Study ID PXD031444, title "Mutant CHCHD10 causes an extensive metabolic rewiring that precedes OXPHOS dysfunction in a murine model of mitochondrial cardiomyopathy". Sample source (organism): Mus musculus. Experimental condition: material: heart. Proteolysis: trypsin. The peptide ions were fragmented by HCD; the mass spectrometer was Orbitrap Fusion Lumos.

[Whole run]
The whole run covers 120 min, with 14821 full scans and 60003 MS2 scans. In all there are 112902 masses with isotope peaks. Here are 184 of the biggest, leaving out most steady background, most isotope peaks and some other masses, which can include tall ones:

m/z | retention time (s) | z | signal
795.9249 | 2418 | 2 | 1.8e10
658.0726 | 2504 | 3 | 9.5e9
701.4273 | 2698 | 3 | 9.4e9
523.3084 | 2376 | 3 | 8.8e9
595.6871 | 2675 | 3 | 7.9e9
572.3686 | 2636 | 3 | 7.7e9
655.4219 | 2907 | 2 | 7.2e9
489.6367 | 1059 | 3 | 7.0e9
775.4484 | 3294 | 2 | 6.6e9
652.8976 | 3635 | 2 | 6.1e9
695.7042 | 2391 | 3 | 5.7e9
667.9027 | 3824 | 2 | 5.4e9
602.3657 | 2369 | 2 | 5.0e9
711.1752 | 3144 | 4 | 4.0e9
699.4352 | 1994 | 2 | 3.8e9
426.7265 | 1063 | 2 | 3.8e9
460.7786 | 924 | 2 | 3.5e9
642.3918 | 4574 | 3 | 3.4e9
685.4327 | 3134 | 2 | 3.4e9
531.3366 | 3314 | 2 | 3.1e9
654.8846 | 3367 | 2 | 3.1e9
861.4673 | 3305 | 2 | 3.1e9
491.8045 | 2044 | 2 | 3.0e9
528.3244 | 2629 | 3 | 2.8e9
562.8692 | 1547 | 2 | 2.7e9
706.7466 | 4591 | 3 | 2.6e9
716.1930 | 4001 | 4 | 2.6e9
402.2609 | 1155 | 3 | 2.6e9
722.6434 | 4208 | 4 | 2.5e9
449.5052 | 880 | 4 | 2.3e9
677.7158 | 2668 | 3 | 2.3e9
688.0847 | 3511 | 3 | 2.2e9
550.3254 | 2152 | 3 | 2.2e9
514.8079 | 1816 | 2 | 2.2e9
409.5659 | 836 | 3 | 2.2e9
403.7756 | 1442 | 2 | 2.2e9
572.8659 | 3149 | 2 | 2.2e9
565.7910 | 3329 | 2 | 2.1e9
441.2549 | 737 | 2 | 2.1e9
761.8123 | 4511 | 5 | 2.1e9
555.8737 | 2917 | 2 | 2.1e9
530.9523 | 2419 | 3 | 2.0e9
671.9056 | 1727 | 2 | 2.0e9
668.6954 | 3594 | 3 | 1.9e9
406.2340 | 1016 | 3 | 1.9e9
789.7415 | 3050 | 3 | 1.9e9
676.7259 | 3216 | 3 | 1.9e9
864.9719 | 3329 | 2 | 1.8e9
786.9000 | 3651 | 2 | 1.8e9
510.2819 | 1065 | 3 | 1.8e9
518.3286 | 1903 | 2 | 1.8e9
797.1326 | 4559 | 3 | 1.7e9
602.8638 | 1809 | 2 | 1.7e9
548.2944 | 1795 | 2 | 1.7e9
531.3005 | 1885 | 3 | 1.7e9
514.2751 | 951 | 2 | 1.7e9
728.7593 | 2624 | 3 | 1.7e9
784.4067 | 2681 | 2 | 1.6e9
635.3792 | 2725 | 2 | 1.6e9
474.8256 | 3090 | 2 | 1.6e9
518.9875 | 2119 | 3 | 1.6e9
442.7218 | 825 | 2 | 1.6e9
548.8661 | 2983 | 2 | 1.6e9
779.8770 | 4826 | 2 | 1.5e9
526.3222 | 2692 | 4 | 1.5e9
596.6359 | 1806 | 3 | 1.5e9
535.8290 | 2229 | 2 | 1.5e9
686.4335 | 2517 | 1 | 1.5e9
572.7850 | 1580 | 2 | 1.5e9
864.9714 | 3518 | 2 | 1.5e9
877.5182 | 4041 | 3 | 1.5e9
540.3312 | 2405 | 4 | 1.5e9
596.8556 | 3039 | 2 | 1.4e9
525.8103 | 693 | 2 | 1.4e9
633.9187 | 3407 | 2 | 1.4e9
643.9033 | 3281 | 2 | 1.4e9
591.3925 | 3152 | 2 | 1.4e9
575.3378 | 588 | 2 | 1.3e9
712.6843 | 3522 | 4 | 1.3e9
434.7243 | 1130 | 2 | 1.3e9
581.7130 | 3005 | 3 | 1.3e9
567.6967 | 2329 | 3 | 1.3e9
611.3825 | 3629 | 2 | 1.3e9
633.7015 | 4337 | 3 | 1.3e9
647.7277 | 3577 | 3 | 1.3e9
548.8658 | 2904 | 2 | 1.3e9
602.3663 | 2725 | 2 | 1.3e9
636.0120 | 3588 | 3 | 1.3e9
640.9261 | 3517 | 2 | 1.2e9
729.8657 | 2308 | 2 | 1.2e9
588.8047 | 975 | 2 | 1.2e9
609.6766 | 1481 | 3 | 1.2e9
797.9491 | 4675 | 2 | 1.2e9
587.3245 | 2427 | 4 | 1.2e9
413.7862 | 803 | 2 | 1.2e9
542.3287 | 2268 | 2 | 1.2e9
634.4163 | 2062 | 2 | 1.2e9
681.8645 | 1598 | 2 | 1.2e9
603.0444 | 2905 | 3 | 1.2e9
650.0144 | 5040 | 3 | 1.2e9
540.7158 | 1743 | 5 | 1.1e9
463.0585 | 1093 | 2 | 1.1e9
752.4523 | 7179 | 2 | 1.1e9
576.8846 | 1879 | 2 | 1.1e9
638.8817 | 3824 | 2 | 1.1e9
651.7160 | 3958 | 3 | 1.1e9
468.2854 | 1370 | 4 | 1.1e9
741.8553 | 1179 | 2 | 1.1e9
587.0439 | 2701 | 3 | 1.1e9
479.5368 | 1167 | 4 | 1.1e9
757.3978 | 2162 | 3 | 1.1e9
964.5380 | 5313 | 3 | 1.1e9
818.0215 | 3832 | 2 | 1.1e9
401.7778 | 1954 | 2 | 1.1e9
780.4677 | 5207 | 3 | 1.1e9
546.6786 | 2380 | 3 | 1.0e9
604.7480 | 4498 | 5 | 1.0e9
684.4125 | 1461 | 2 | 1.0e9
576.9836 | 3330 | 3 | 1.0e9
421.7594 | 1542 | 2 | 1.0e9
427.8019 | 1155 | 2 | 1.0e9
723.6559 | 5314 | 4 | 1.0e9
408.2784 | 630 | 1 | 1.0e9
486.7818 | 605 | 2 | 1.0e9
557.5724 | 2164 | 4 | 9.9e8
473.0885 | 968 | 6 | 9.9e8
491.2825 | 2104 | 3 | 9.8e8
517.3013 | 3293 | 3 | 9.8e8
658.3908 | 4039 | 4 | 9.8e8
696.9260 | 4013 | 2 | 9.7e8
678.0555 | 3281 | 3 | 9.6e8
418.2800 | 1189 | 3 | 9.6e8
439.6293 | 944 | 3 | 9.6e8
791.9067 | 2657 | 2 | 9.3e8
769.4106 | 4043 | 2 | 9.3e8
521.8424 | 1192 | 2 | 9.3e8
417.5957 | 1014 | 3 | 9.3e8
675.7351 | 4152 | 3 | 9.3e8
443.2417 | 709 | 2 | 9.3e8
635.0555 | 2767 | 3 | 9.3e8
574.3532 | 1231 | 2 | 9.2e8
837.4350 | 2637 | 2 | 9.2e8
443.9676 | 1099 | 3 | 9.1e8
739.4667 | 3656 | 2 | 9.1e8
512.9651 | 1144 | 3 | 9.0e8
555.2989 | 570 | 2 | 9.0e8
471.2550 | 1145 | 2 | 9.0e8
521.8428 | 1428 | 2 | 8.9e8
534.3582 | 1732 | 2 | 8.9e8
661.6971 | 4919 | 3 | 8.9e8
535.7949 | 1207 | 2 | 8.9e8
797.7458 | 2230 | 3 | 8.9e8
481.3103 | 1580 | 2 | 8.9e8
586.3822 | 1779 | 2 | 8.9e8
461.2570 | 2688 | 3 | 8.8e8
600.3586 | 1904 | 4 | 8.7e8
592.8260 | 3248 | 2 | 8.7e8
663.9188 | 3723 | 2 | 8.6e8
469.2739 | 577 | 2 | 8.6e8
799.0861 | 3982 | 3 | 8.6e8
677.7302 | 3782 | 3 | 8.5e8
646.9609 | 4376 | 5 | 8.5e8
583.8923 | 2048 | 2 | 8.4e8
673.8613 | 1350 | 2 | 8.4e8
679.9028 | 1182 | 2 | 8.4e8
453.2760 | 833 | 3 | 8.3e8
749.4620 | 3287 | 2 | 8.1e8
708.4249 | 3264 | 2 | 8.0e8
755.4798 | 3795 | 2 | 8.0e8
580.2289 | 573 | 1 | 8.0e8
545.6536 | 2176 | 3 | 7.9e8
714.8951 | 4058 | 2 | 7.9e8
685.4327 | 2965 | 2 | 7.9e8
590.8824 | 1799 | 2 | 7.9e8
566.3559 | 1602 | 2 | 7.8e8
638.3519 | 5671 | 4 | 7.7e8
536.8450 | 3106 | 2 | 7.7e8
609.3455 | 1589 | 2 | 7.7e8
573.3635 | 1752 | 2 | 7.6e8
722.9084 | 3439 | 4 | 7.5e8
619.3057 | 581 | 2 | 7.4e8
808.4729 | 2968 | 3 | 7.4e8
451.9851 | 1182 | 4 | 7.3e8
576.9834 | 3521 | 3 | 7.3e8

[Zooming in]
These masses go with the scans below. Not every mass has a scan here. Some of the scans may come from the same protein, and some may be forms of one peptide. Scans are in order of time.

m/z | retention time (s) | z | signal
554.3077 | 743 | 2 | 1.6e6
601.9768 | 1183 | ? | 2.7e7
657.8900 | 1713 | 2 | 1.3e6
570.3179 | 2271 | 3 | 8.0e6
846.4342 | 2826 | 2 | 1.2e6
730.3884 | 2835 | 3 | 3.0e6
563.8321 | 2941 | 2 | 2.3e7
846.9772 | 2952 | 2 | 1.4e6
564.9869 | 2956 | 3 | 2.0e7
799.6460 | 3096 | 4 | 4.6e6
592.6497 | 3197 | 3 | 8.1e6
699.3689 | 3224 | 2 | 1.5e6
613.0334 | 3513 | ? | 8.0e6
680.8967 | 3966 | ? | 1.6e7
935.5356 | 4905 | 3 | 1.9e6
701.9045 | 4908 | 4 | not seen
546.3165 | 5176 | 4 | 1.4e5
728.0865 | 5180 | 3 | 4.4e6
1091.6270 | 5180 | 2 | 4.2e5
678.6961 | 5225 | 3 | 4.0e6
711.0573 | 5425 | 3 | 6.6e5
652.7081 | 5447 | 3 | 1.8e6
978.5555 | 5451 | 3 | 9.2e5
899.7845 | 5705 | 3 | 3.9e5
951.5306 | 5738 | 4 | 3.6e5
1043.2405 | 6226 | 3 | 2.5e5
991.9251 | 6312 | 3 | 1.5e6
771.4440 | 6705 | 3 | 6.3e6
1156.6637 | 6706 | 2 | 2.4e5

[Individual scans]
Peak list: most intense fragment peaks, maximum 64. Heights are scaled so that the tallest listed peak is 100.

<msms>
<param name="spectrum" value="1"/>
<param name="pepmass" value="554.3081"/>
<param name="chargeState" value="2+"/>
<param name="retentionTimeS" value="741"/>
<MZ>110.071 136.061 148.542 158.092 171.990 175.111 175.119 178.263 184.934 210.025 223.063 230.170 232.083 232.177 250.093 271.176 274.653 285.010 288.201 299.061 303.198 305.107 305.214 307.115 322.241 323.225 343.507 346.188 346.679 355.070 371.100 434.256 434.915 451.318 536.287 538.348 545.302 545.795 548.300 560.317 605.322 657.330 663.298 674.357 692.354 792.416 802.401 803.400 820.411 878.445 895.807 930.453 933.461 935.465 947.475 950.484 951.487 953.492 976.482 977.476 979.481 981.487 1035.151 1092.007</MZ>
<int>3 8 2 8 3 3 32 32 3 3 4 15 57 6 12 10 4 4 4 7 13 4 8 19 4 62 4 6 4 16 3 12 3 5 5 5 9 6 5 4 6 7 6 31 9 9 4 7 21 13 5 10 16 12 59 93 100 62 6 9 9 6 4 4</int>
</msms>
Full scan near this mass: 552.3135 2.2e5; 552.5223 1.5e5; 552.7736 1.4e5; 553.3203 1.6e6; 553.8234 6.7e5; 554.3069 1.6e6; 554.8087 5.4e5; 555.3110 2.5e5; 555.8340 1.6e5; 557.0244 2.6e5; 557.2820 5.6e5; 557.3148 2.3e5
Explained peaks:
- 175.119: y1+ +R
- 288.201: y2+ +L
- 560.317: y5+ +GSQ
- 674.357: y6+ +N
- 434.256: b1+ +[+304.2071]-E
- 548.300: b2+ +N
- 605.322: b3+ +G
- 692.354: b4+ +S
- 820.411: b5+ +Q
- 158.092: y1-NH3+
- 271.176: y2-NH3+
- 657.330: y6-NH3+
- 802.401: b5-H2O+
- 792.416: a5+
- 545.302: precursor-H2O++
- 545.795: precursor-NH3++
- 305.214: intact tag
Matches:
1) [+304.2071]-ENGSQLR: secure, 99%
From: Endoplasmic reticulum aminopeptidase 1 (Erap1, Q9EQH2)

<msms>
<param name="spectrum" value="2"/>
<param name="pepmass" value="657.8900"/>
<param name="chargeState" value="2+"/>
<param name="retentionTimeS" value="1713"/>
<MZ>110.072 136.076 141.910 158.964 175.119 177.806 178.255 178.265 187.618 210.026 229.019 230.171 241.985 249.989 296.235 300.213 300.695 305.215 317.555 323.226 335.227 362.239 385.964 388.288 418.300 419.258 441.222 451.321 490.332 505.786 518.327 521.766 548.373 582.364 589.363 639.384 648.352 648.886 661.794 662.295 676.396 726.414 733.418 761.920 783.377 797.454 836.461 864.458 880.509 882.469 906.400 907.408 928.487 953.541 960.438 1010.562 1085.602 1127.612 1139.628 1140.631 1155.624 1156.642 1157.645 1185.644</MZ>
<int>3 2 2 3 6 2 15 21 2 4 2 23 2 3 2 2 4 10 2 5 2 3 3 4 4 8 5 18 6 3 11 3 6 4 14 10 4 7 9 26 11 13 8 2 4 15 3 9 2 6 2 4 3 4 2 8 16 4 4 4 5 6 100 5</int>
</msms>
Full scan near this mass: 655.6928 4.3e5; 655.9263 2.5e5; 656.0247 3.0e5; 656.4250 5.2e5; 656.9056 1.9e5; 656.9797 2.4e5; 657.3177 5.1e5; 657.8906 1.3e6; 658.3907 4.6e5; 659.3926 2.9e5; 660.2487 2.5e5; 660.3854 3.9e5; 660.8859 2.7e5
Explained peaks:
- 451.321: y1+ +K[+304.2071]
- 582.364: y2+ +M
- 639.384: y3+ +G
- 726.414: y4+ +S
- 797.454: y5+ +A
- 953.541: y7+ +GV
- 362.239: b1+ +[+304.2071]-G
- 419.258: b2+ +G
- 518.327: b3+ +V
- 589.363: b4+ +A
- 676.396: b5+ +S
- 733.418: b6+ +G
- 864.458: b7+ +M
- 490.332: a3+
- 836.461: a7+
- 648.886: precursor-H2O++
- 305.215: intact tag
Matches:
1) [+304.2071]-GGVASGMK[+304.2071]: secure, 99%
From: Villin-1 (Vil1, Q62468) (or a close relative)

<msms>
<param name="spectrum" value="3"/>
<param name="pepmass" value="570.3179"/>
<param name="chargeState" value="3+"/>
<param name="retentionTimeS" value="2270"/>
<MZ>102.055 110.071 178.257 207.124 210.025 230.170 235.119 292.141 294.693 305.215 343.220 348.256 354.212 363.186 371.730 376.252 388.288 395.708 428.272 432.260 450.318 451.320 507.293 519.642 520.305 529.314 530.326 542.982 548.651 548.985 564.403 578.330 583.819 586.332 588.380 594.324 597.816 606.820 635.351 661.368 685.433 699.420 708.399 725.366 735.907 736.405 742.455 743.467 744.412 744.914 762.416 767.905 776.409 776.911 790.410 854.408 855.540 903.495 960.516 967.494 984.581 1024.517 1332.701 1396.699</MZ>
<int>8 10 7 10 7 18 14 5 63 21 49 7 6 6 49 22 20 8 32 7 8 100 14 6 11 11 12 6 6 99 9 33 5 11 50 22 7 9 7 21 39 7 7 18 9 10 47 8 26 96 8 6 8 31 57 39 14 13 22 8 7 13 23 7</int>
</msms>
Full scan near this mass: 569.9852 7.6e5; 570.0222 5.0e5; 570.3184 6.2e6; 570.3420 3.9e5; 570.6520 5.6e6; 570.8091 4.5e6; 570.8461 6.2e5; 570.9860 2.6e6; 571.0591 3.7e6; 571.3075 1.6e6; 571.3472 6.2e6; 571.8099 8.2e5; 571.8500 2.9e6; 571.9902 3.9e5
Explained peaks:
- 451.320: y1+ +K[+304.2071]
- 588.380: y2+ +H
- 294.693: y2++
- 685.433: y3+ +P
- 343.220: y3++
- 742.455: y4+ +G
- 371.730: y4++
- 855.540: y5+ +L
- 428.272: y5++
- 984.581: y6+ +E
- 376.252: b1+ +[+304.2071]-A
- 507.293: b2+ +M
- 578.330: b3+ +A
- 725.366: b4+ +M[+15.9949]
- 854.408: b5+ +E
- 967.494: b6+ +L
- 1024.517: b7+ +G
- 661.368: b4-CH4SO+
- 790.410: b5-CH4SO+
- 903.495: b6-CH4SO+
- 960.516: b7-CH4SO+
- 348.256: a1+
- 548.985: precursor-CH4SO+++
- 207.124: PH-CO internal
- 235.119: PH internal
- 292.141: GPH internal
- 102.055: immonium E
- 110.071: immonium H
- 305.215: intact tag
Matches:
1) [+304.2071]-AMAM[+15.9949]ELGPHK[+304.2071]: secure, 98%
From: Carbonyl reductase [NADPH] 2 (Cbr2, P08074)

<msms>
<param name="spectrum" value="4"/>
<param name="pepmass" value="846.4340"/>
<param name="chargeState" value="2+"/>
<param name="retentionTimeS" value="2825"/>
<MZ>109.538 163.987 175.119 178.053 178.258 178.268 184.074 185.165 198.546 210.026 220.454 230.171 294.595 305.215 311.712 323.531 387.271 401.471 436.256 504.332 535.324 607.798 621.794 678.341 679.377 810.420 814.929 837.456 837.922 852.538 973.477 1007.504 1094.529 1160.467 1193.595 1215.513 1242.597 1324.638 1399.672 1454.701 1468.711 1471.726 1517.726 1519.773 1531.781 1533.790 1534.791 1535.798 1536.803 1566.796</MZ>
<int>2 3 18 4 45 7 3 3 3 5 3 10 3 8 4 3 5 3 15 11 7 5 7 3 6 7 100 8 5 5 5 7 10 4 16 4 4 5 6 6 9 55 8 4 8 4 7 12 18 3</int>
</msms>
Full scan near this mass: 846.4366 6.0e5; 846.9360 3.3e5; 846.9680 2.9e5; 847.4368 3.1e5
Explained peaks: no assignments
Matches: not identified

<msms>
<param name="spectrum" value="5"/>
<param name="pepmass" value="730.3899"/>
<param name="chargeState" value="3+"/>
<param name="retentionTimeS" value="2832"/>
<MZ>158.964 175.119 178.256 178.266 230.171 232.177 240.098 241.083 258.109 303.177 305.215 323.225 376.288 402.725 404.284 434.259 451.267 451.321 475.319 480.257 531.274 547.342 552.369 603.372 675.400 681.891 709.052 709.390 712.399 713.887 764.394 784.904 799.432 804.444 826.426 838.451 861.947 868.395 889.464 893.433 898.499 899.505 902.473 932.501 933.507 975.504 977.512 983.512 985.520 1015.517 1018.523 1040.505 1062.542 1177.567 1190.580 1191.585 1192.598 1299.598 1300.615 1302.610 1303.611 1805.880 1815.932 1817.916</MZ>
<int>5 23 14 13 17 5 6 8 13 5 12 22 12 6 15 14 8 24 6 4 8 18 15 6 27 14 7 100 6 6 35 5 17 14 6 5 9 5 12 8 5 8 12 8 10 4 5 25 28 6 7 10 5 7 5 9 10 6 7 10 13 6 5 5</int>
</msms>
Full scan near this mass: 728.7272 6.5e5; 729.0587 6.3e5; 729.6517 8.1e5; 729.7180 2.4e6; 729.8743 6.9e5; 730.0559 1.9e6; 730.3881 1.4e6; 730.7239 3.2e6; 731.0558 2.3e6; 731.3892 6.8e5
Explained peaks:
- 451.321: y1+ +K[+304.2071]
- 434.259: b1+ +[+304.2071]-E
- 547.342: b2+ +L
- 675.400: b3+ +Q
- 804.444: b4+ +E
- 932.501: b5+ +Q
- 709.052: precursor-CH4SO+++
- 305.215: intact tag
Matches:
1) [+304.2071]-ELQEQM[+15.9949]SRGDPFK[+304.2071]: probable, 90%
From: eIF5-mimic protein 2 (Bzw1, Q9CQC6)

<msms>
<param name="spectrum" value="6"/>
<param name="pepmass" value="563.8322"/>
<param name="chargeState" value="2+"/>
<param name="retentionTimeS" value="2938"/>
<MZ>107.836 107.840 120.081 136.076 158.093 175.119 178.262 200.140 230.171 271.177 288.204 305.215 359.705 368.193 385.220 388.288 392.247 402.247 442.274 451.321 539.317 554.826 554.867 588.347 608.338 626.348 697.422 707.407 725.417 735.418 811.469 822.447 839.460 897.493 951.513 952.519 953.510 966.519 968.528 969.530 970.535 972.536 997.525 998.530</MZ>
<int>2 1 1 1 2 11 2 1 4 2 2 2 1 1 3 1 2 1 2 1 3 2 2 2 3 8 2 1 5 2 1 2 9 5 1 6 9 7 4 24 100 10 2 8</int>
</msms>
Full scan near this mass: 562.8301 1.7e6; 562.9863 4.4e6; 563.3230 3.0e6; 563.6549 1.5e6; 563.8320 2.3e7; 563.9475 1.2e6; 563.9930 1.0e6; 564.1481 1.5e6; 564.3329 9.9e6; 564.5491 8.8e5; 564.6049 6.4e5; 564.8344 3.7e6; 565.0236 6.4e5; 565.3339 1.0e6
Explained peaks:
- 175.119: y1+ +R
- 288.204: y2+ +L
- 402.247: y3+ +N
- 588.347: y5+ +SV
- 735.418: y6+ +F
- 392.247: b1+ +[+304.2071]-S
- 539.317: b2+ +F
- 626.348: b3+ +S
- 725.417: b4+ +V
- 839.460: b5+ +N
- 158.093: y1-NH3+
- 271.177: y2-NH3+
- 385.220: y3-NH3+
- 608.338: b3-H2O+
- 707.407: b4-H2O+
- 697.422: a4+
- 811.469: a5+
- 554.826: precursor-H2O++
- 120.081: immonium F
- 305.215: intact tag
Matches:
1) [+304.2071]-SFSVNLR: secure, 99%
From: Carbonyl reductase [NADPH] 2 (Cbr2, P08074)

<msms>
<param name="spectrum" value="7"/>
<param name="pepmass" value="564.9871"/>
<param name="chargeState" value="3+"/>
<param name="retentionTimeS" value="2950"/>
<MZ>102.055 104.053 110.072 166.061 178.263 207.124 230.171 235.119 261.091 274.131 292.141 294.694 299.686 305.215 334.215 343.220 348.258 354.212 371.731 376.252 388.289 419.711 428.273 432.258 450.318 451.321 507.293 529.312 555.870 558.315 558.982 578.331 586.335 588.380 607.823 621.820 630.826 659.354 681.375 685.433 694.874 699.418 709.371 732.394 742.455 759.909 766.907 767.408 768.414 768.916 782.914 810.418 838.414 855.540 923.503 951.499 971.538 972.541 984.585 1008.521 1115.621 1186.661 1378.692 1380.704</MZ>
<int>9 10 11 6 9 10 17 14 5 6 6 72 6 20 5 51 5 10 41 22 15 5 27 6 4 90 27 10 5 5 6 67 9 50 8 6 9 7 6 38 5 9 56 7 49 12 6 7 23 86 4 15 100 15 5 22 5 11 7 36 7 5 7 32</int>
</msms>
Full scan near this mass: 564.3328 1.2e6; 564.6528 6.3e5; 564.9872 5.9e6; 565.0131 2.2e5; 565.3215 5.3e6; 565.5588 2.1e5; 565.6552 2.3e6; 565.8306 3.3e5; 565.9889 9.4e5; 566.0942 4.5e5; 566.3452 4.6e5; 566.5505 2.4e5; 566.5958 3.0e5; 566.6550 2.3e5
Against scan 3, the neutral mass is about 15.99 Da lighter. The peaks in common include that scan's y2++, y3+, y3++, y4+, y4++, y5+, y5++ and y6+. Moved by the same mass: scan 3's b4+ to 709.371, b5+ to 838.414, b6+ to 951.499, b7+ to 1008.521.
Explained peaks:
- 451.321: y1+ +K[+304.2071]
- 588.380: y2+ +H
- 294.694: y2++
- 685.433: y3+ +P
- 343.220: y3++
- 742.455: y4+ +G
- 371.731: y4++
- 855.540: y5+ +L
- 428.273: y5++
- 984.585: y6+ +E
- 1115.621: y7+ +M
- 558.315: y7++
- 1186.661: y8+ +A
- 659.354: y9++ +M
- 376.252: b1+ +[+304.2071]-A
- 507.293: b2+ +M
- 578.331: b3+ +A
- 709.371: b4+ +M
- 838.414: b5+ +E
- 951.499: b6+ +L
- 1008.521: b7+ +G
- 621.820: b9++ +PH
- 348.258: a1+
- 681.375: a4+
- 810.418: a5+
- 923.503: a6+
- 558.982: precursor-H2O+++
- 207.124: PH-CO internal
- 235.119: PH internal
- 261.091: ME internal
- 292.141: GPH internal
- 102.055: immonium E
- 104.053: immonium M
- 110.072: immonium H
- 305.215: intact tag
Matches:
1) [+304.2071]-AMAMELGPHK[+304.2071]: secure, 99%
From: Carbonyl reductase [NADPH] 2 (Cbr2, P08074)

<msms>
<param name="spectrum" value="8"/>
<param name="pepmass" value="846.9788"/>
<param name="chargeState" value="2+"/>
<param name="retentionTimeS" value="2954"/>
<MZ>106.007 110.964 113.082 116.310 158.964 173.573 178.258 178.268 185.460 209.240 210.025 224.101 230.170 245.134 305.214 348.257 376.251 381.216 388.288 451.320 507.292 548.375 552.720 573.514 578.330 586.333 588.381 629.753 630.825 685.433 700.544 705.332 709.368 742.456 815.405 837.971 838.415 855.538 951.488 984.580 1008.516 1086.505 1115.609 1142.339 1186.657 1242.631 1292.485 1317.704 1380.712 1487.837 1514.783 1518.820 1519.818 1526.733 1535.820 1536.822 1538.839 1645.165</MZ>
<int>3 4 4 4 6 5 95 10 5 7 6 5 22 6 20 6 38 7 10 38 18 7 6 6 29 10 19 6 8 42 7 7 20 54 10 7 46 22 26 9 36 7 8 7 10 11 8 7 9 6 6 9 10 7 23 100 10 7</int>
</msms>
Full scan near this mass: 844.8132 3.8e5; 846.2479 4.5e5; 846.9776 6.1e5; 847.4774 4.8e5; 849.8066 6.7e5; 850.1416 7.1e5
Same neutral mass as scan 7, in a different charge state and at about the same time. The peaks in common include that scan's y1+, y2+, y3+, y4+, y5+, y6+, y7+ and y8+.
Explained peaks:
- 451.320: y1+ +K[+304.2071]
- 588.381: y2+ +H
- 685.433: y3+ +P
- 742.456: y4+ +G
- 855.538: y5+ +L
- 984.580: y6+ +E
- 1115.609: y7+ +M
- 1186.657: y8+ +A
- 1317.704: y9+ +M
- 376.251: b1+ +[+304.2071]-A
- 507.292: b2+ +M
- 578.330: b3+ +A
- 709.368: b4+ +M
- 838.415: b5+ +E
- 951.488: b6+ +L
- 1008.516: b7+ +G
- 1242.631: b9+ +PH
- 348.257: a1+
- 837.971: precursor-H2O++
- 305.214: intact tag
Matches:
1) [+304.2071]-AMAMELGPHK[+304.2071]: secure, 99%
From: Carbonyl reductase [NADPH] 2 (Cbr2, P08074)

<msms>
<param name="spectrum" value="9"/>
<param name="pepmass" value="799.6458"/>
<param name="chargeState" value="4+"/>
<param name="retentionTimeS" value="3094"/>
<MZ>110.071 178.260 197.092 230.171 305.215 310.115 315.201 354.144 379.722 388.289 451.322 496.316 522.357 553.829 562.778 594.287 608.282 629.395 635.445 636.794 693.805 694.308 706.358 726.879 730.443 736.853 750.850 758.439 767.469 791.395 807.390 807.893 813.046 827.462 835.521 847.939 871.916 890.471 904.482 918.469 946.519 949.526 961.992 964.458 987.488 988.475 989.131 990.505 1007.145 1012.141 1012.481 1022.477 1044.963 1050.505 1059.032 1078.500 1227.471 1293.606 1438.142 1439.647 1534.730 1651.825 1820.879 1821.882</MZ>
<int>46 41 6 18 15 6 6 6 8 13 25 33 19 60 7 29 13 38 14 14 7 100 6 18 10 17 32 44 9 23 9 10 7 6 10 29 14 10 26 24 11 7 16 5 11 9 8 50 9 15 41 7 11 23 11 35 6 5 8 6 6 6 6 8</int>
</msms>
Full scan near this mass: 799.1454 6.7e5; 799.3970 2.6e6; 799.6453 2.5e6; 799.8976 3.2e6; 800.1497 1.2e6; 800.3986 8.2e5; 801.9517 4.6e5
Explained peaks: no assignments
Matches: no reliable match

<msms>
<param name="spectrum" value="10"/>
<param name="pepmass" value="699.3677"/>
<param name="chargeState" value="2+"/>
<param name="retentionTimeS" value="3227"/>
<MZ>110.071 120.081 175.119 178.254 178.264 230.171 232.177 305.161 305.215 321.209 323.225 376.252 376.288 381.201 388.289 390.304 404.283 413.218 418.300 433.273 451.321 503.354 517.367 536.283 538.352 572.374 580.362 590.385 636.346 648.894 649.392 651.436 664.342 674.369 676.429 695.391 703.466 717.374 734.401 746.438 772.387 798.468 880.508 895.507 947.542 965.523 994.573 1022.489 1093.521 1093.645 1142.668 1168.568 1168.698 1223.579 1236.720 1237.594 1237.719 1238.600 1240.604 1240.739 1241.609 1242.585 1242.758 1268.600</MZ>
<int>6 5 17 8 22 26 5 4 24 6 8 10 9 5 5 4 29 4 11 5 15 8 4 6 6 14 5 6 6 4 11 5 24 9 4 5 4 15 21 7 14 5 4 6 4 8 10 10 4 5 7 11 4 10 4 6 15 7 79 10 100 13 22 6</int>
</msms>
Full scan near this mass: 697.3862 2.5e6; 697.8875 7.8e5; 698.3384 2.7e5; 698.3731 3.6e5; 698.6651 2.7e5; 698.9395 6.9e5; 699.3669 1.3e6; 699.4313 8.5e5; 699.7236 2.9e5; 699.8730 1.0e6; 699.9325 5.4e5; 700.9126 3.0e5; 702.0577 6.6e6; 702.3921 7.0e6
Explained peaks:
- 175.119: y1+ +R
- 734.401: y6+
- 1022.489: y8+ +C[+57.0215]Q
- 376.252: b1+ +[+304.2071]-A
- 536.283: b2+ +C[+57.0215]
- 664.342: b3+ +Q
- 305.161: y2-NH3+
- 717.374: y6-NH3+
- 636.346: a3+
- 120.081: immonium F
- 305.215: intact tag
Matches:
1) [+304.2071]-AC[+57.0215]QPPFAFR: probable, 95%
From: Integrin beta-2 (Itgb2, P11835)

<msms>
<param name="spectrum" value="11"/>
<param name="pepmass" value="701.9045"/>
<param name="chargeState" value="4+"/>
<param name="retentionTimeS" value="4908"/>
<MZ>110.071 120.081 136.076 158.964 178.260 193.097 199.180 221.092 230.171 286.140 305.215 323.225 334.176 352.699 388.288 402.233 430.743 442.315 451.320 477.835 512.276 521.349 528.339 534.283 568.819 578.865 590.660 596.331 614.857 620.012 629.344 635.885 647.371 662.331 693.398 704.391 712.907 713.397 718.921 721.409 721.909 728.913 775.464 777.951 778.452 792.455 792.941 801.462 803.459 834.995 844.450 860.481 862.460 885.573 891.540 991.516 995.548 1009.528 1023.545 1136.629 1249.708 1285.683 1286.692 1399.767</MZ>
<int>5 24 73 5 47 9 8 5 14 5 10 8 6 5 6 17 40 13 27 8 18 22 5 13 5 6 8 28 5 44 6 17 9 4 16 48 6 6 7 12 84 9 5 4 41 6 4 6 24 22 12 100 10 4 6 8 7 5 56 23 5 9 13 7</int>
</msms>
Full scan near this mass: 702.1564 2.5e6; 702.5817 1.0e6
Explained peaks:
- 451.320: y1+ +K[+304.2071]
- 442.315: y2++ +K[+304.2071]
- 477.835: y3++ +A
- 521.349: y4++ +S
- 578.865: y5++ +D
- 635.885: y6++ +N
- 693.398: y7++ +D
- 721.909: y8++ +G
- 778.452: y9++ +L
- 834.995: y10++ +L
- 891.540: y11++ +L
- 534.283: b2+ +[+304.2071]-ND
- 647.371: b3+ +L
- 704.391: b4+ +G
- 803.459: b5+ +V
- 860.481: b6+ +G
- 1023.545: b7+ +Y
- 1136.629: b8+ +L
- 1249.708: b9+ +L
- 712.907: y8-H2O++
- 713.397: y8-NH3++
- 775.464: a5+
- 995.548: a7+
- 193.097: GY-CO internal
- 221.092: GY internal
- 286.140: DLG internal
- 334.176: GYL internal
- 136.076: immonium Y
- 305.215: intact tag
Matches:
1) [+304.2071]-NDLGVGYLLLGDNDSAK[+304.2071]K[+304.2071]: secure, 99%
From: Aspartyl/asparaginyl beta-hydroxylase (Asph, Q8BSY0)

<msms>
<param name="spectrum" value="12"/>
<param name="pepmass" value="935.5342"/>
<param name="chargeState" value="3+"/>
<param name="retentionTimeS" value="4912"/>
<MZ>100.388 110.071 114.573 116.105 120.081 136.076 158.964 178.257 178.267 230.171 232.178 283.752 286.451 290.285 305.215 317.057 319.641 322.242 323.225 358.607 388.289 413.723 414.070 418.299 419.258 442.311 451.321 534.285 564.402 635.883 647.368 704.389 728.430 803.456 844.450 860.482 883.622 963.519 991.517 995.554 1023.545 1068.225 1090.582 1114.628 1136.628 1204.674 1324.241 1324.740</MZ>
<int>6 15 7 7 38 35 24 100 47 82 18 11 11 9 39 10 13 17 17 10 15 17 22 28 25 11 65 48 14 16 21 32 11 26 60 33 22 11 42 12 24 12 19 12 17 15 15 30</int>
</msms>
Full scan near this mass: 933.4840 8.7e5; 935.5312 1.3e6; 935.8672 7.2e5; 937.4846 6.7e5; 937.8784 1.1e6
The same neutral mass as scan 11, at another charge and at about the same time. Recurring here: scan 11's b4+, b5+, b6+, b7+, b8+, y1+, y2++ and y6++.
Explained peaks:
- 451.321: y1+ +K[+304.2071]
- 883.622: y2+ +K[+304.2071]
- 442.311: y2++
- 635.883: y6++
- 419.258: b1+ +[+304.2071]-N
- 534.285: b2+ +D
- 647.368: b3+ +L
- 704.389: b4+ +G
- 803.456: b5+ +V
- 860.482: b6+ +G
- 1023.545: b7+ +Y
- 1136.628: b8+ +L
- 995.554: a7+
- 136.076: immonium Y
- 305.215: intact tag
Matches:
1) [+304.2071]-NDLGVGYLLLGDNDSAK[+304.2071]K[+304.2071]: probable, 90%
From: Aspartyl/asparaginyl beta-hydroxylase (Asph, Q8BSY0)

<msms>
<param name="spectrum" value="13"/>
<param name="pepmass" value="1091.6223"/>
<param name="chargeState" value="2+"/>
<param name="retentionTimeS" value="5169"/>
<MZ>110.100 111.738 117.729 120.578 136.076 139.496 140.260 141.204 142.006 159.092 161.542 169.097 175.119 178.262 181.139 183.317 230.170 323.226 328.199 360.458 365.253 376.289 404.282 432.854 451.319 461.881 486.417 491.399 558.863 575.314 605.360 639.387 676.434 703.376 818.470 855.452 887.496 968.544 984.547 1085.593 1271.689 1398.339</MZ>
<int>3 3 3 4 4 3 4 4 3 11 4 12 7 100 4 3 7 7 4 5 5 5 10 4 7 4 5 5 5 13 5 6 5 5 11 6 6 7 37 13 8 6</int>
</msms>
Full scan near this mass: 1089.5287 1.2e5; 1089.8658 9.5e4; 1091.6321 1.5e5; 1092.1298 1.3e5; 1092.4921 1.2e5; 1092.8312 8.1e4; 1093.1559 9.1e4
Explained peaks:
- 451.319: y1+ +K[+304.2071]
- 639.387: y3+ +MG
- 855.452: y5+ +TD
- 968.544: y6+ +L
- 404.282: b1+ +[+304.2071]-V
- 605.360: b3+ +NS
- 818.470: b5+ +VN
- 376.289: a1+
Matches:
1) [+304.2071]-VNSVNPTVVLTDMGK[+304.2071]: probable, 90%
From: Carbonyl reductase [NADPH] 2 (Cbr2, P08074)

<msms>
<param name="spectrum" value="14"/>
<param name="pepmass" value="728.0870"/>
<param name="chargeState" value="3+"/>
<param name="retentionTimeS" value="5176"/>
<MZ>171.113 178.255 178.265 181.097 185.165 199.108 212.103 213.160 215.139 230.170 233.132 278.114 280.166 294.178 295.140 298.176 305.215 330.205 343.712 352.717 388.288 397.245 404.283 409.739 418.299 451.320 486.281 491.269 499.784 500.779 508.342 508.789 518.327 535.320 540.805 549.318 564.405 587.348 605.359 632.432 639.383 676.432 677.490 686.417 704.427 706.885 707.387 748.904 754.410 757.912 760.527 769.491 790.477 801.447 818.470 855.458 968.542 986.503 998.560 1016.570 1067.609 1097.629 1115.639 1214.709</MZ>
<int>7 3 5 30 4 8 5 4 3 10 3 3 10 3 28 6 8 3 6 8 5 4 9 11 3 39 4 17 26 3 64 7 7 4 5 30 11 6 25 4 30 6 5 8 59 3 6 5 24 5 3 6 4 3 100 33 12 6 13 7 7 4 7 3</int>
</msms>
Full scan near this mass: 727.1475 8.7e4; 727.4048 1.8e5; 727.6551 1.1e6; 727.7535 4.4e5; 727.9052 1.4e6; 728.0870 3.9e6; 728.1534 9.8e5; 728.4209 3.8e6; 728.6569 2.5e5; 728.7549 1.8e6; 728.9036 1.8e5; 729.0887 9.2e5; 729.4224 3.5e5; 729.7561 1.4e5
Same neutral mass as scan 13, at another charge and at about the same time. Shared peaks include that scan's b1+, b3+, b5+, y1+, y3+, y5+ and y6+.
Explained peaks:
- 451.320: y1+ +K[+304.2071]
- 508.342: y2+ +G
- 639.383: y3+ +M
- 754.410: y4+ +D
- 855.458: y5+ +T
- 968.542: y6+ +L
- 1067.609: y7+ +V
- 404.283: b1+ +[+304.2071]-V
- 518.327: b2+ +N
- 605.359: b3+ +S
- 704.427: b4+ +V
- 818.470: b5+ +N
- 1016.570: b7+ +PT
- 1115.639: b8+ +V
- 1214.709: b9+ +V
- 587.348: b3-H2O+
- 686.417: b4-H2O+
- 801.447: b5-NH3+
- 998.560: b7-H2O+
- 1097.629: b8-H2O+
- 676.432: a4+
- 790.477: a5+
- 171.113: PT-CO internal
- 181.097: PT-H2O internal
- 185.165: VL-CO internal
- 199.108: PT internal
- 212.103: NP internal
- 213.160: VL internal
- 215.139: LT internal
- 280.166: PTV-H2O internal
- 298.176: PTV internal
- 397.245: PTVV internal
- 305.215: intact tag
Matches:
1) [+304.2071]-VNSVNPTVVLTDMGK[+304.2071]: secure, 99%
From: Carbonyl reductase [NADPH] 2 (Cbr2, P08074)

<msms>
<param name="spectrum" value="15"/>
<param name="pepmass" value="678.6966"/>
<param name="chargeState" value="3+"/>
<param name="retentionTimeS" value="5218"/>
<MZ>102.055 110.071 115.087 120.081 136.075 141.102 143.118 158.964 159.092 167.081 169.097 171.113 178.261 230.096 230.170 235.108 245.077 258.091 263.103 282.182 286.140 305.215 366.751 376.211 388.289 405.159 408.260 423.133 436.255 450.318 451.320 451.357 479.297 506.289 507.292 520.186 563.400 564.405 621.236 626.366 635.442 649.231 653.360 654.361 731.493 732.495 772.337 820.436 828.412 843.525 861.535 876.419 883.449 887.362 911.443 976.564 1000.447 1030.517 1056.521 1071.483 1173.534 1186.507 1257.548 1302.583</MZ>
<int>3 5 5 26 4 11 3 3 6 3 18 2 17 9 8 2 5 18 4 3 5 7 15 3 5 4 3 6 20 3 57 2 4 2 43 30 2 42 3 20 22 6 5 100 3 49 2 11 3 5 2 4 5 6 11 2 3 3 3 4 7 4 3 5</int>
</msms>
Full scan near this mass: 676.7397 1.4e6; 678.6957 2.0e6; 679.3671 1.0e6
Explained peaks:
- 451.320: y1+ +K[+304.2071]
- 564.405: y2+ +L
- 635.442: y3+ +A
- 732.495: y4+ +P
- 366.751: y4++
- 861.535: y5+ +E
- 976.564: y6+ +D
- 436.255: b1+ +[+304.2071]-M
- 507.292: b2+ +A
- 654.361: b3+ +F
- 911.443: b5+ +PC[+57.0215]
- 1173.534: b7+ +FD
- 1302.583: b8+ +E
- 843.525: y5-H2O+
- 408.260: a1+
- 479.297: a2+
- 626.366: a3+
- 883.449: a5+
- 141.102: PA-CO internal
- 169.097: PA internal
- 230.096: PC[+57.0215]-CO internal
- 235.108: FD-CO internal
- 245.077: DE internal
- 258.091: PC[+57.0215] internal
- 263.103: FD internal
- 282.182: PAL internal
- 405.159: FPC[+57.0215] internal
- 423.133: C[+57.0215]FD internal
- 520.186: PC[+57.0215]FD internal
- 649.231: PC[+57.0215]FDE internal
- 102.055: immonium E
- 120.081: immonium F
- 305.215: intact tag
Matches:
1) [+304.2071]-MAFPC[+57.0215]FDEPALK[+304.2071]: secure, 99%
From: Endoplasmic reticulum aminopeptidase 1 (Erap1, Q9EQH2)

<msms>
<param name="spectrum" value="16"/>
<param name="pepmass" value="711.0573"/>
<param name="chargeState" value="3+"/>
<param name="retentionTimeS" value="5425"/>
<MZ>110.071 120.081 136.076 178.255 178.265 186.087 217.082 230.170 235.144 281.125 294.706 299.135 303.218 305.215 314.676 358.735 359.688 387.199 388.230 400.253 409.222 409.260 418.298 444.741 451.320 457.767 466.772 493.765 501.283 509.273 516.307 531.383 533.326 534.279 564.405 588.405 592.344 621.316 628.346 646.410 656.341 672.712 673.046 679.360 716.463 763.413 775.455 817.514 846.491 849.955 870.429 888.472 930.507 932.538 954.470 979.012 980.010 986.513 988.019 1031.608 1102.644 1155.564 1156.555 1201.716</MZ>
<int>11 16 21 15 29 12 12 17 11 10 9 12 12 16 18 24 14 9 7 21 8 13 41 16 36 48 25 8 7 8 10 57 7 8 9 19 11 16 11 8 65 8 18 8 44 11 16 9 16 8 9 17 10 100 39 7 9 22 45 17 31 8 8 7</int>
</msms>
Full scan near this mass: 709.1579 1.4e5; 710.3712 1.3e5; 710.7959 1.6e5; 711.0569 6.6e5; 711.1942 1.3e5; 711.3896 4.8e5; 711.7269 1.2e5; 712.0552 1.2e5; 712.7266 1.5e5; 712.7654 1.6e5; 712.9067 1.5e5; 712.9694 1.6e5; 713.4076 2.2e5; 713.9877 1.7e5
Explained peaks:
- 387.199: y3+ +PRD
- 986.513: y8+
- 493.765: y8++
- 533.326: b2+ +[+304.2071]-EV
- 646.410: b3+ +L
- 775.455: b4+ +E
- 846.491: b5+ +A
- 870.429: y7-NH3+
- 1155.564: y10-NH3+
- 305.215: intact tag
Matches:
1) [+304.2071]-EVLEALGEVMVNRPRD: probable, 90%
From: ATP-binding cassette sub-family F member 1 (Abcf1, Q6P542)

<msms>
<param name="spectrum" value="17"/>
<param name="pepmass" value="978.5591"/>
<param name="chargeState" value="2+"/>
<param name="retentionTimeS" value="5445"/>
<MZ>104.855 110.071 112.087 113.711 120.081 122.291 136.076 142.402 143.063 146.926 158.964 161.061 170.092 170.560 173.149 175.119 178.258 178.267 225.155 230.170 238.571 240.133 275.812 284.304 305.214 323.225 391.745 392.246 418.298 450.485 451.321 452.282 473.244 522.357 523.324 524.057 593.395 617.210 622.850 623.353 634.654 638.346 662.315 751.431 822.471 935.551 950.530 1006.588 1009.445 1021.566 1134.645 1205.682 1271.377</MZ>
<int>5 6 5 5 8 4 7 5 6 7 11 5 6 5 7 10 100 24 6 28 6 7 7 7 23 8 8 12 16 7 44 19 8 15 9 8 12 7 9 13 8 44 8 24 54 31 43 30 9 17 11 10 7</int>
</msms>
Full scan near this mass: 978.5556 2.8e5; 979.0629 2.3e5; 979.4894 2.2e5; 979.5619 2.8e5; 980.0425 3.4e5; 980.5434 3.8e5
Explained peaks:
- 175.119: y1+ +R
- 751.431: y7+
- 822.471: y8+ +A
- 950.530: y10+ +AG
- 452.282: b1+ +[+304.2071]-F
- 1006.588: b6+
- 1134.645: b8+ +AG
- 1205.682: b9+ +A
- 240.133: AAP internal
- 110.071: immonium H
- 112.087: immonium R-NH3
- 120.081: immonium F
- 305.214: intact tag
Matches:
1) [+304.2071]-FDVALRAGAAPTLGHR: outside chance, 30%
From: Proline-rich transmembrane protein 4 (Prrt4, B2RU40), if the peptide is right

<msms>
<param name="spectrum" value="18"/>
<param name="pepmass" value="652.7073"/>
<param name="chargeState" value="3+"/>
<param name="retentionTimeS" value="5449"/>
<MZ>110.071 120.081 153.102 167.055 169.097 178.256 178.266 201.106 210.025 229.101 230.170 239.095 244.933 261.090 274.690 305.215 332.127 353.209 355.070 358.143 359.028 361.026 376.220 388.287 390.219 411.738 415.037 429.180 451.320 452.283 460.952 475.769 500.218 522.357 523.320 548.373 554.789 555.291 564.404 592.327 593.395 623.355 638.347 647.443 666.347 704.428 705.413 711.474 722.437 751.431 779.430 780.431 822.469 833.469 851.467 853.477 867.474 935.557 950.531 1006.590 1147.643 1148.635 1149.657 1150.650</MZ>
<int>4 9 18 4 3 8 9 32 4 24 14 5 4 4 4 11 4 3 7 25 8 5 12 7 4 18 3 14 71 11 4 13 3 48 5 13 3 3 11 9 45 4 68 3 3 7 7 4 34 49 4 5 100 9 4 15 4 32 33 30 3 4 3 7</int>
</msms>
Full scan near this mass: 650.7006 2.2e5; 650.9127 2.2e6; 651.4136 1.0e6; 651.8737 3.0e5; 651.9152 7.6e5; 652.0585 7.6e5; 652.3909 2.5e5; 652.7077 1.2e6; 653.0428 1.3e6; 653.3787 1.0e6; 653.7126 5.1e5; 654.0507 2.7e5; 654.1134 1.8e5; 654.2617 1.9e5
Explained peaks: no assignments
Matches: unassigned

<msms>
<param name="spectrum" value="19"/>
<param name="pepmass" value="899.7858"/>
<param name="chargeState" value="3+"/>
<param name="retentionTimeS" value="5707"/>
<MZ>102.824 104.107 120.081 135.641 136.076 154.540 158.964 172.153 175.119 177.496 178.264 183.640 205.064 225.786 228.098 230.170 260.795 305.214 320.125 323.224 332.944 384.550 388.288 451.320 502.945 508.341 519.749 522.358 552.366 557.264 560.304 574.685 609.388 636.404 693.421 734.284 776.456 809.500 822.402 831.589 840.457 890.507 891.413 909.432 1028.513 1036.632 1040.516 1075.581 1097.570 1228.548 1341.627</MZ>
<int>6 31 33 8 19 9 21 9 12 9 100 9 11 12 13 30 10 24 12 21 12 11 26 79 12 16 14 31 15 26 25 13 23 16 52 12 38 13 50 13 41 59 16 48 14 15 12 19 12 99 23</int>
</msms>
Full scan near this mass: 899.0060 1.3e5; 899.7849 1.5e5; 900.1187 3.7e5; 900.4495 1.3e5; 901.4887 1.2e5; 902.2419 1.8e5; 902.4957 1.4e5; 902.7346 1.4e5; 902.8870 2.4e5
Explained peaks: no assignments
Matches: no reliable match

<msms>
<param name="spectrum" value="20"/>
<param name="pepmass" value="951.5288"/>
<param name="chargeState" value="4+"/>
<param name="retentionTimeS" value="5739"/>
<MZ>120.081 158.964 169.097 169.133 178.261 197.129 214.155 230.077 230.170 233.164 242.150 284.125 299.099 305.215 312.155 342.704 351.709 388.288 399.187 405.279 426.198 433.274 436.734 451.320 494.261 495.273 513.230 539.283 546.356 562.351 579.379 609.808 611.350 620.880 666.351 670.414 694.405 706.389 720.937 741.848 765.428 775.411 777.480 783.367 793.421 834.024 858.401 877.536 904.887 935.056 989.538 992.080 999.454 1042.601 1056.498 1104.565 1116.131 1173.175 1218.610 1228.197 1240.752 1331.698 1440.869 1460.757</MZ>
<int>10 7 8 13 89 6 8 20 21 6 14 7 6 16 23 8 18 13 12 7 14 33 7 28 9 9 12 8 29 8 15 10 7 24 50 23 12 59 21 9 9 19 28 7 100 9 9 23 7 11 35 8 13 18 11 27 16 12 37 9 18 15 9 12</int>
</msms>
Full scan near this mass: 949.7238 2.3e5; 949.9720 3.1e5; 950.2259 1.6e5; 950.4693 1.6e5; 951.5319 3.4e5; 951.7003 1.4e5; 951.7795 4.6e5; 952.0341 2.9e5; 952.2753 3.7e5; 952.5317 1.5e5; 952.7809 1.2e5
Explained peaks:
- 451.320: y1+ +K[+304.2071]
- 579.379: y2+ +Q
- 694.405: y3+ +D
- 1240.752: y5+ +NK[+304.2071]
- 620.880: y5++
- 670.414: y6++ +V
- 1440.869: y7+ +T
- 720.937: y7++
- 777.480: y8++ +L
- 834.024: y9++ +L
- 877.536: y10++ +S
- 935.056: y11++ +D
- 992.080: y12++ +N
- 1042.601: y13++ +T
- 1116.131: y14++ +F
- 433.274: b1+ +[+304.2071]-Q
- 546.356: b2+ +L
- 706.389: b3+ +C[+57.0215]
- 793.421: b4+ +S
- 989.538: b6+ +PV
- 1104.565: b7+ +D
- 1218.610: b8+ +N
- 1331.698: b9+ +I
- 562.351: y2-NH3+
- 1228.197: y16-NH3++
- 775.411: b4-H2O+
- 405.279: a1+
- 765.428: a4+
- 169.133: PV-CO internal
- 197.129: PV internal
- 214.155: IQ-CO internal
- 230.077: DN internal
- 242.150: IQ internal
- 312.155: PVD internal
- 399.187: SPVD internal
- 426.198: PVDN internal
- 539.283: PVDNI internal
- 120.081: immonium F
- 305.215: intact tag
Matches:
1) [+304.2071]-QLC[+57.0215]SPVDNIQIFTNDSLLTVNK[+304.2071]DQK[+304.2071]: secure, 99%
From: Ubiquitin carboxyl-terminal hydrolase 24 (Usp24, B1AY13)

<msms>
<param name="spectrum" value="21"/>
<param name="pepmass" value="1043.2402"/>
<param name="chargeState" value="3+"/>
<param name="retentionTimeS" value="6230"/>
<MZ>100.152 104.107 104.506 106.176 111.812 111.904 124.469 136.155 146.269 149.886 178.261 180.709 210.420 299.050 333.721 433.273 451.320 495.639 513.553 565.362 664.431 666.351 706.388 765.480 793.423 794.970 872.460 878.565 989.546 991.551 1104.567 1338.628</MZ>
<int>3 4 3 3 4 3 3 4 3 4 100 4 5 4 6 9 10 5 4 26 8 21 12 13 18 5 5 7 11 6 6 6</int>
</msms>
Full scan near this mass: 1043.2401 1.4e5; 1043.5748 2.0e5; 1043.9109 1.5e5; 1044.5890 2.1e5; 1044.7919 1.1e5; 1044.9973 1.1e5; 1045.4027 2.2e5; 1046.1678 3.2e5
Against scan 20, the neutral mass is about 675.39 Da lighter. Shared peaks include scan 20's b1+, b3+, b4+, b6+, b7+ and y1+. Shifted by that mass: that scan's y5+ to 565.362 (y2+ here), y7+ to 765.480 (y4+ here).
Explained peaks:
- 451.320: y1+ +K[+304.2071]
- 565.362: y2+ +N
- 664.431: y3+ +V
- 765.480: y4+ +T
- 878.565: y5+ +L
- 433.273: b1+ +[+304.2071]-Q
- 706.388: b3+ +LC[+57.0215]
- 793.423: b4+ +S
- 989.546: b6+ +PV
- 1104.567: b7+ +D
- 872.460: b5-H2O+
Matches:
1) [+304.2071]-QLC[+57.0215]SPVDNIQIFTNDSLLTVNK[+304.2071]: probable, 90%
From: Ubiquitin carboxyl-terminal hydrolase 24 (Usp24, B1AY13)

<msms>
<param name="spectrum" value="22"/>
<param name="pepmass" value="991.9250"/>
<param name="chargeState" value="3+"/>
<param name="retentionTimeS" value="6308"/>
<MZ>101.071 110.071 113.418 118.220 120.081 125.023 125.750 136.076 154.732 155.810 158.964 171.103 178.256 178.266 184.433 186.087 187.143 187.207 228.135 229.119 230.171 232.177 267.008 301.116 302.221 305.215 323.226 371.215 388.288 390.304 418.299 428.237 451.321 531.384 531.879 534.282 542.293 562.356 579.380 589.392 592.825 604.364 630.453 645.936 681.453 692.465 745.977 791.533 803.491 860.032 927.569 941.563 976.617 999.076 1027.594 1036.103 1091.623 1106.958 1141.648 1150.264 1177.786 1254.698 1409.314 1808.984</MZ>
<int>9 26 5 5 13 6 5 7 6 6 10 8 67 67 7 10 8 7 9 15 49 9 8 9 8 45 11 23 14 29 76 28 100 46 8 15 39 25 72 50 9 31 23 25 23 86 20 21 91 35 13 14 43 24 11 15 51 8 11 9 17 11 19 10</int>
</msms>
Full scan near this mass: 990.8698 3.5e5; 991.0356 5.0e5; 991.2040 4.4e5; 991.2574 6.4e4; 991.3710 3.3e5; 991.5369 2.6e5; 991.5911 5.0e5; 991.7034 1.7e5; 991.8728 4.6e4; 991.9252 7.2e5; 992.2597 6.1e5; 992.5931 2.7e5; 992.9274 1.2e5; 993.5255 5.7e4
Explained peaks:
- 451.321: y1+ +K[+304.2071]
- 579.380: y2+ +Q
- 692.465: y3+ +L
- 791.533: y4+ +V
- 976.617: y6+ +GQ
- 1254.698: y8+ +YD
- 418.299: b1+ +[+304.2071]-I
- 531.384: b2+ +I
- 630.453: b3+ +V
- 531.879: b4++ +K[+304.2071]
- 1177.786: b5+ +D
- 589.392: b5++
- 645.936: b6++ +L
- 681.453: b7++ +A
- 745.977: b8++ +E
- 803.491: b9++ +D
- 860.032: b10++ +L
- 941.563: b11++ +Y
- 999.076: b12++ +D
- 1027.594: b13++ +G
- 562.356: y2-NH3+
- 390.304: a1+
- 186.087: GQ internal
- 228.135: QV internal
- 229.119: DL internal
- 301.116: DGQ internal
- 101.071: immonium Q
- 136.076: immonium Y
- 305.215: intact tag
Matches:
1) [+304.2071]-IIVK[+304.2071]DLAEDLYDGQVLQK[+304.2071] isolated at M+1: secure, 99%
From: Alpha-parvin (Parva, Q9EPC1)

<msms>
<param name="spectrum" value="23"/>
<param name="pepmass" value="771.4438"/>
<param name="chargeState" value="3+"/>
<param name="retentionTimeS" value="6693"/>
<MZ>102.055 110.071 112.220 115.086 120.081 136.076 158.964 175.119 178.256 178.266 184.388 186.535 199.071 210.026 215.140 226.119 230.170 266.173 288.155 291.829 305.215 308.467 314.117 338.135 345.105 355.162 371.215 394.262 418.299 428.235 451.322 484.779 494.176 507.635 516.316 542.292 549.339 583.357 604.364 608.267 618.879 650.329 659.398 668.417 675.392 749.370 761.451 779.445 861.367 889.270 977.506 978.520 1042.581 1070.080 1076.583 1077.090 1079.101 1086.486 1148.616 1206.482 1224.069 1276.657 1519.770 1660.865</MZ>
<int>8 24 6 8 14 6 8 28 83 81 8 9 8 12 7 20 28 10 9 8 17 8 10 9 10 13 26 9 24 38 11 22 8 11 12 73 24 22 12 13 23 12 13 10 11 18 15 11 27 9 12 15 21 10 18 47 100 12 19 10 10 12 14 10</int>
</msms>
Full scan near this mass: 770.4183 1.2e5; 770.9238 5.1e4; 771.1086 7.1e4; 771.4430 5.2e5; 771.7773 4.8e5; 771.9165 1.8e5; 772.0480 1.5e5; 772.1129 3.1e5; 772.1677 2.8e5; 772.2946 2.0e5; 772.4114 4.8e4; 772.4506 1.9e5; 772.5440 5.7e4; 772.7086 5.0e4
Explained peaks:
- 175.119: y1+ +R
- 516.316: y4+ +ELV
- 977.506: y8+
- 1076.583: y9+ +V
- 1276.657: y11+ +EA
- 583.357: b5++
- 618.879: b6++ +A
- 668.417: b7++ +V
- 659.398: b7-H2O++
- 102.055: immonium E
- 120.081: immonium F
- 305.215: intact tag
Matches:
1) [+304.2071]-GK[+304.2071]IEEAVNAFEELVR: probable, 90%
From: Aspartyl/asparaginyl beta-hydroxylase (Asph, Q8BSY0)

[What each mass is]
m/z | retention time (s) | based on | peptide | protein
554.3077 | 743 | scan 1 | [+304.2071]-ENGSQLR | Erap1
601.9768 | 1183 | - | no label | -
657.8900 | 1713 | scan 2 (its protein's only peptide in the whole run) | [+304.2071]-GGVASGMK[+304.2071] | Vil1 (or a close relative) (rests on one peptide)
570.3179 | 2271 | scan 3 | [+304.2071]-AMAM[+15.9949]ELGPHK[+304.2071] | Cbr2
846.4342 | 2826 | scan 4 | no label | -
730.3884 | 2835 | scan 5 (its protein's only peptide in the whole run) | [+304.2071]-ELQEQM[+15.9949]SRGDPFK[+304.2071] | Bzw1 (rests on one peptide)
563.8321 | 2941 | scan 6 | [+304.2071]-SFSVNLR | Cbr2
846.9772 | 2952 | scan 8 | [+304.2071]-AMAMELGPHK[+304.2071] | Cbr2
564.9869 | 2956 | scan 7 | [+304.2071]-AMAMELGPHK[+304.2071] | Cbr2
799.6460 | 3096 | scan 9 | no label | -
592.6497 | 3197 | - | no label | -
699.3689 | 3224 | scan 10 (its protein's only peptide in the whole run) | [+304.2071]-AC[+57.0215]QPPFAFR | Itgb2 (rests on one peptide)
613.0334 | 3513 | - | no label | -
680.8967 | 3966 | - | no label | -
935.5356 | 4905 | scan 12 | [+304.2071]-NDLGVGYLLLGDNDSAK[+304.2071]K[+304.2071] | Asph
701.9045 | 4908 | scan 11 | [+304.2071]-NDLGVGYLLLGDNDSAK[+304.2071]K[+304.2071] | Asph
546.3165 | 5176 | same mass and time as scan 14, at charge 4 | [+304.2071]-VNSVNPTVVLTDMGK[+304.2071] | Cbr2
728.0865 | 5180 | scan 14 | [+304.2071]-VNSVNPTVVLTDMGK[+304.2071] | Cbr2
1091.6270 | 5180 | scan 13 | [+304.2071]-VNSVNPTVVLTDMGK[+304.2071] | Cbr2
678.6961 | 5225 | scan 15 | [+304.2071]-MAFPC[+57.0215]FDEPALK[+304.2071] | Erap1
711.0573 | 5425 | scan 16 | [+304.2071]-EVLEALGEVMVNRPRD | Abcf1
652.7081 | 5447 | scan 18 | no label | -
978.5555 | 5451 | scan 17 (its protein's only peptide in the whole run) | [+304.2071]-FDVALRAGAAPTLGHR (only a guess) | Prrt4, if the peptide is right (rests on one peptide)
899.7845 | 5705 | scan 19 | no label | -
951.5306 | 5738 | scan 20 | [+304.2071]-QLC[+57.0215]SPVDNIQIFTNDSLLTVNK[+304.2071]DQK[+304.2071] | Usp24
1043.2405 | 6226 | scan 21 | [+304.2071]-QLC[+57.0215]SPVDNIQIFTNDSLLTVNK[+304.2071] | Usp24
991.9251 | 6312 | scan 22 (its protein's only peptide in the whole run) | [+304.2071]-IIVK[+304.2071]DLAEDLYDGQVLQK[+304.2071] isolated at M+1 | Parva (rests on one peptide)
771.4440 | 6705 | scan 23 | [+304.2071]-GK[+304.2071]IEEAVNAFEELVR | Asph
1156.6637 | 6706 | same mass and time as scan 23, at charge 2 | [+304.2071]-GK[+304.2071]IEEAVNAFEELVR | Asph

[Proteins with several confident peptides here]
- Scans 1 and 15: 2 peptides of Endoplasmic reticulum aminopeptidase 1 (Erap1, Q9EQH2). These scans cover residues 178-189 and 889-895 of its 930 residues.
- Scans 3, 6, 7, 8, 13 and 14: 3 peptides of Carbonyl reductase [NADPH] 2 (Cbr2, P08074). These scans cover residues 103-109, 162-171 and 174-188 of its 244 residues.
- Scans 11, 12 and 23: 2 peptides of Aspartyl/asparaginyl beta-hydroxylase (Asph, Q8BSY0). These scans cover residues 338-352 and 441-458 of its 741 residues.
- Scans 20 and 21: 2 peptides of Ubiquitin carboxyl-terminal hydrolase 24 (Usp24, B1AY13). These scans cover residues 990-1014 of its 2617 residues.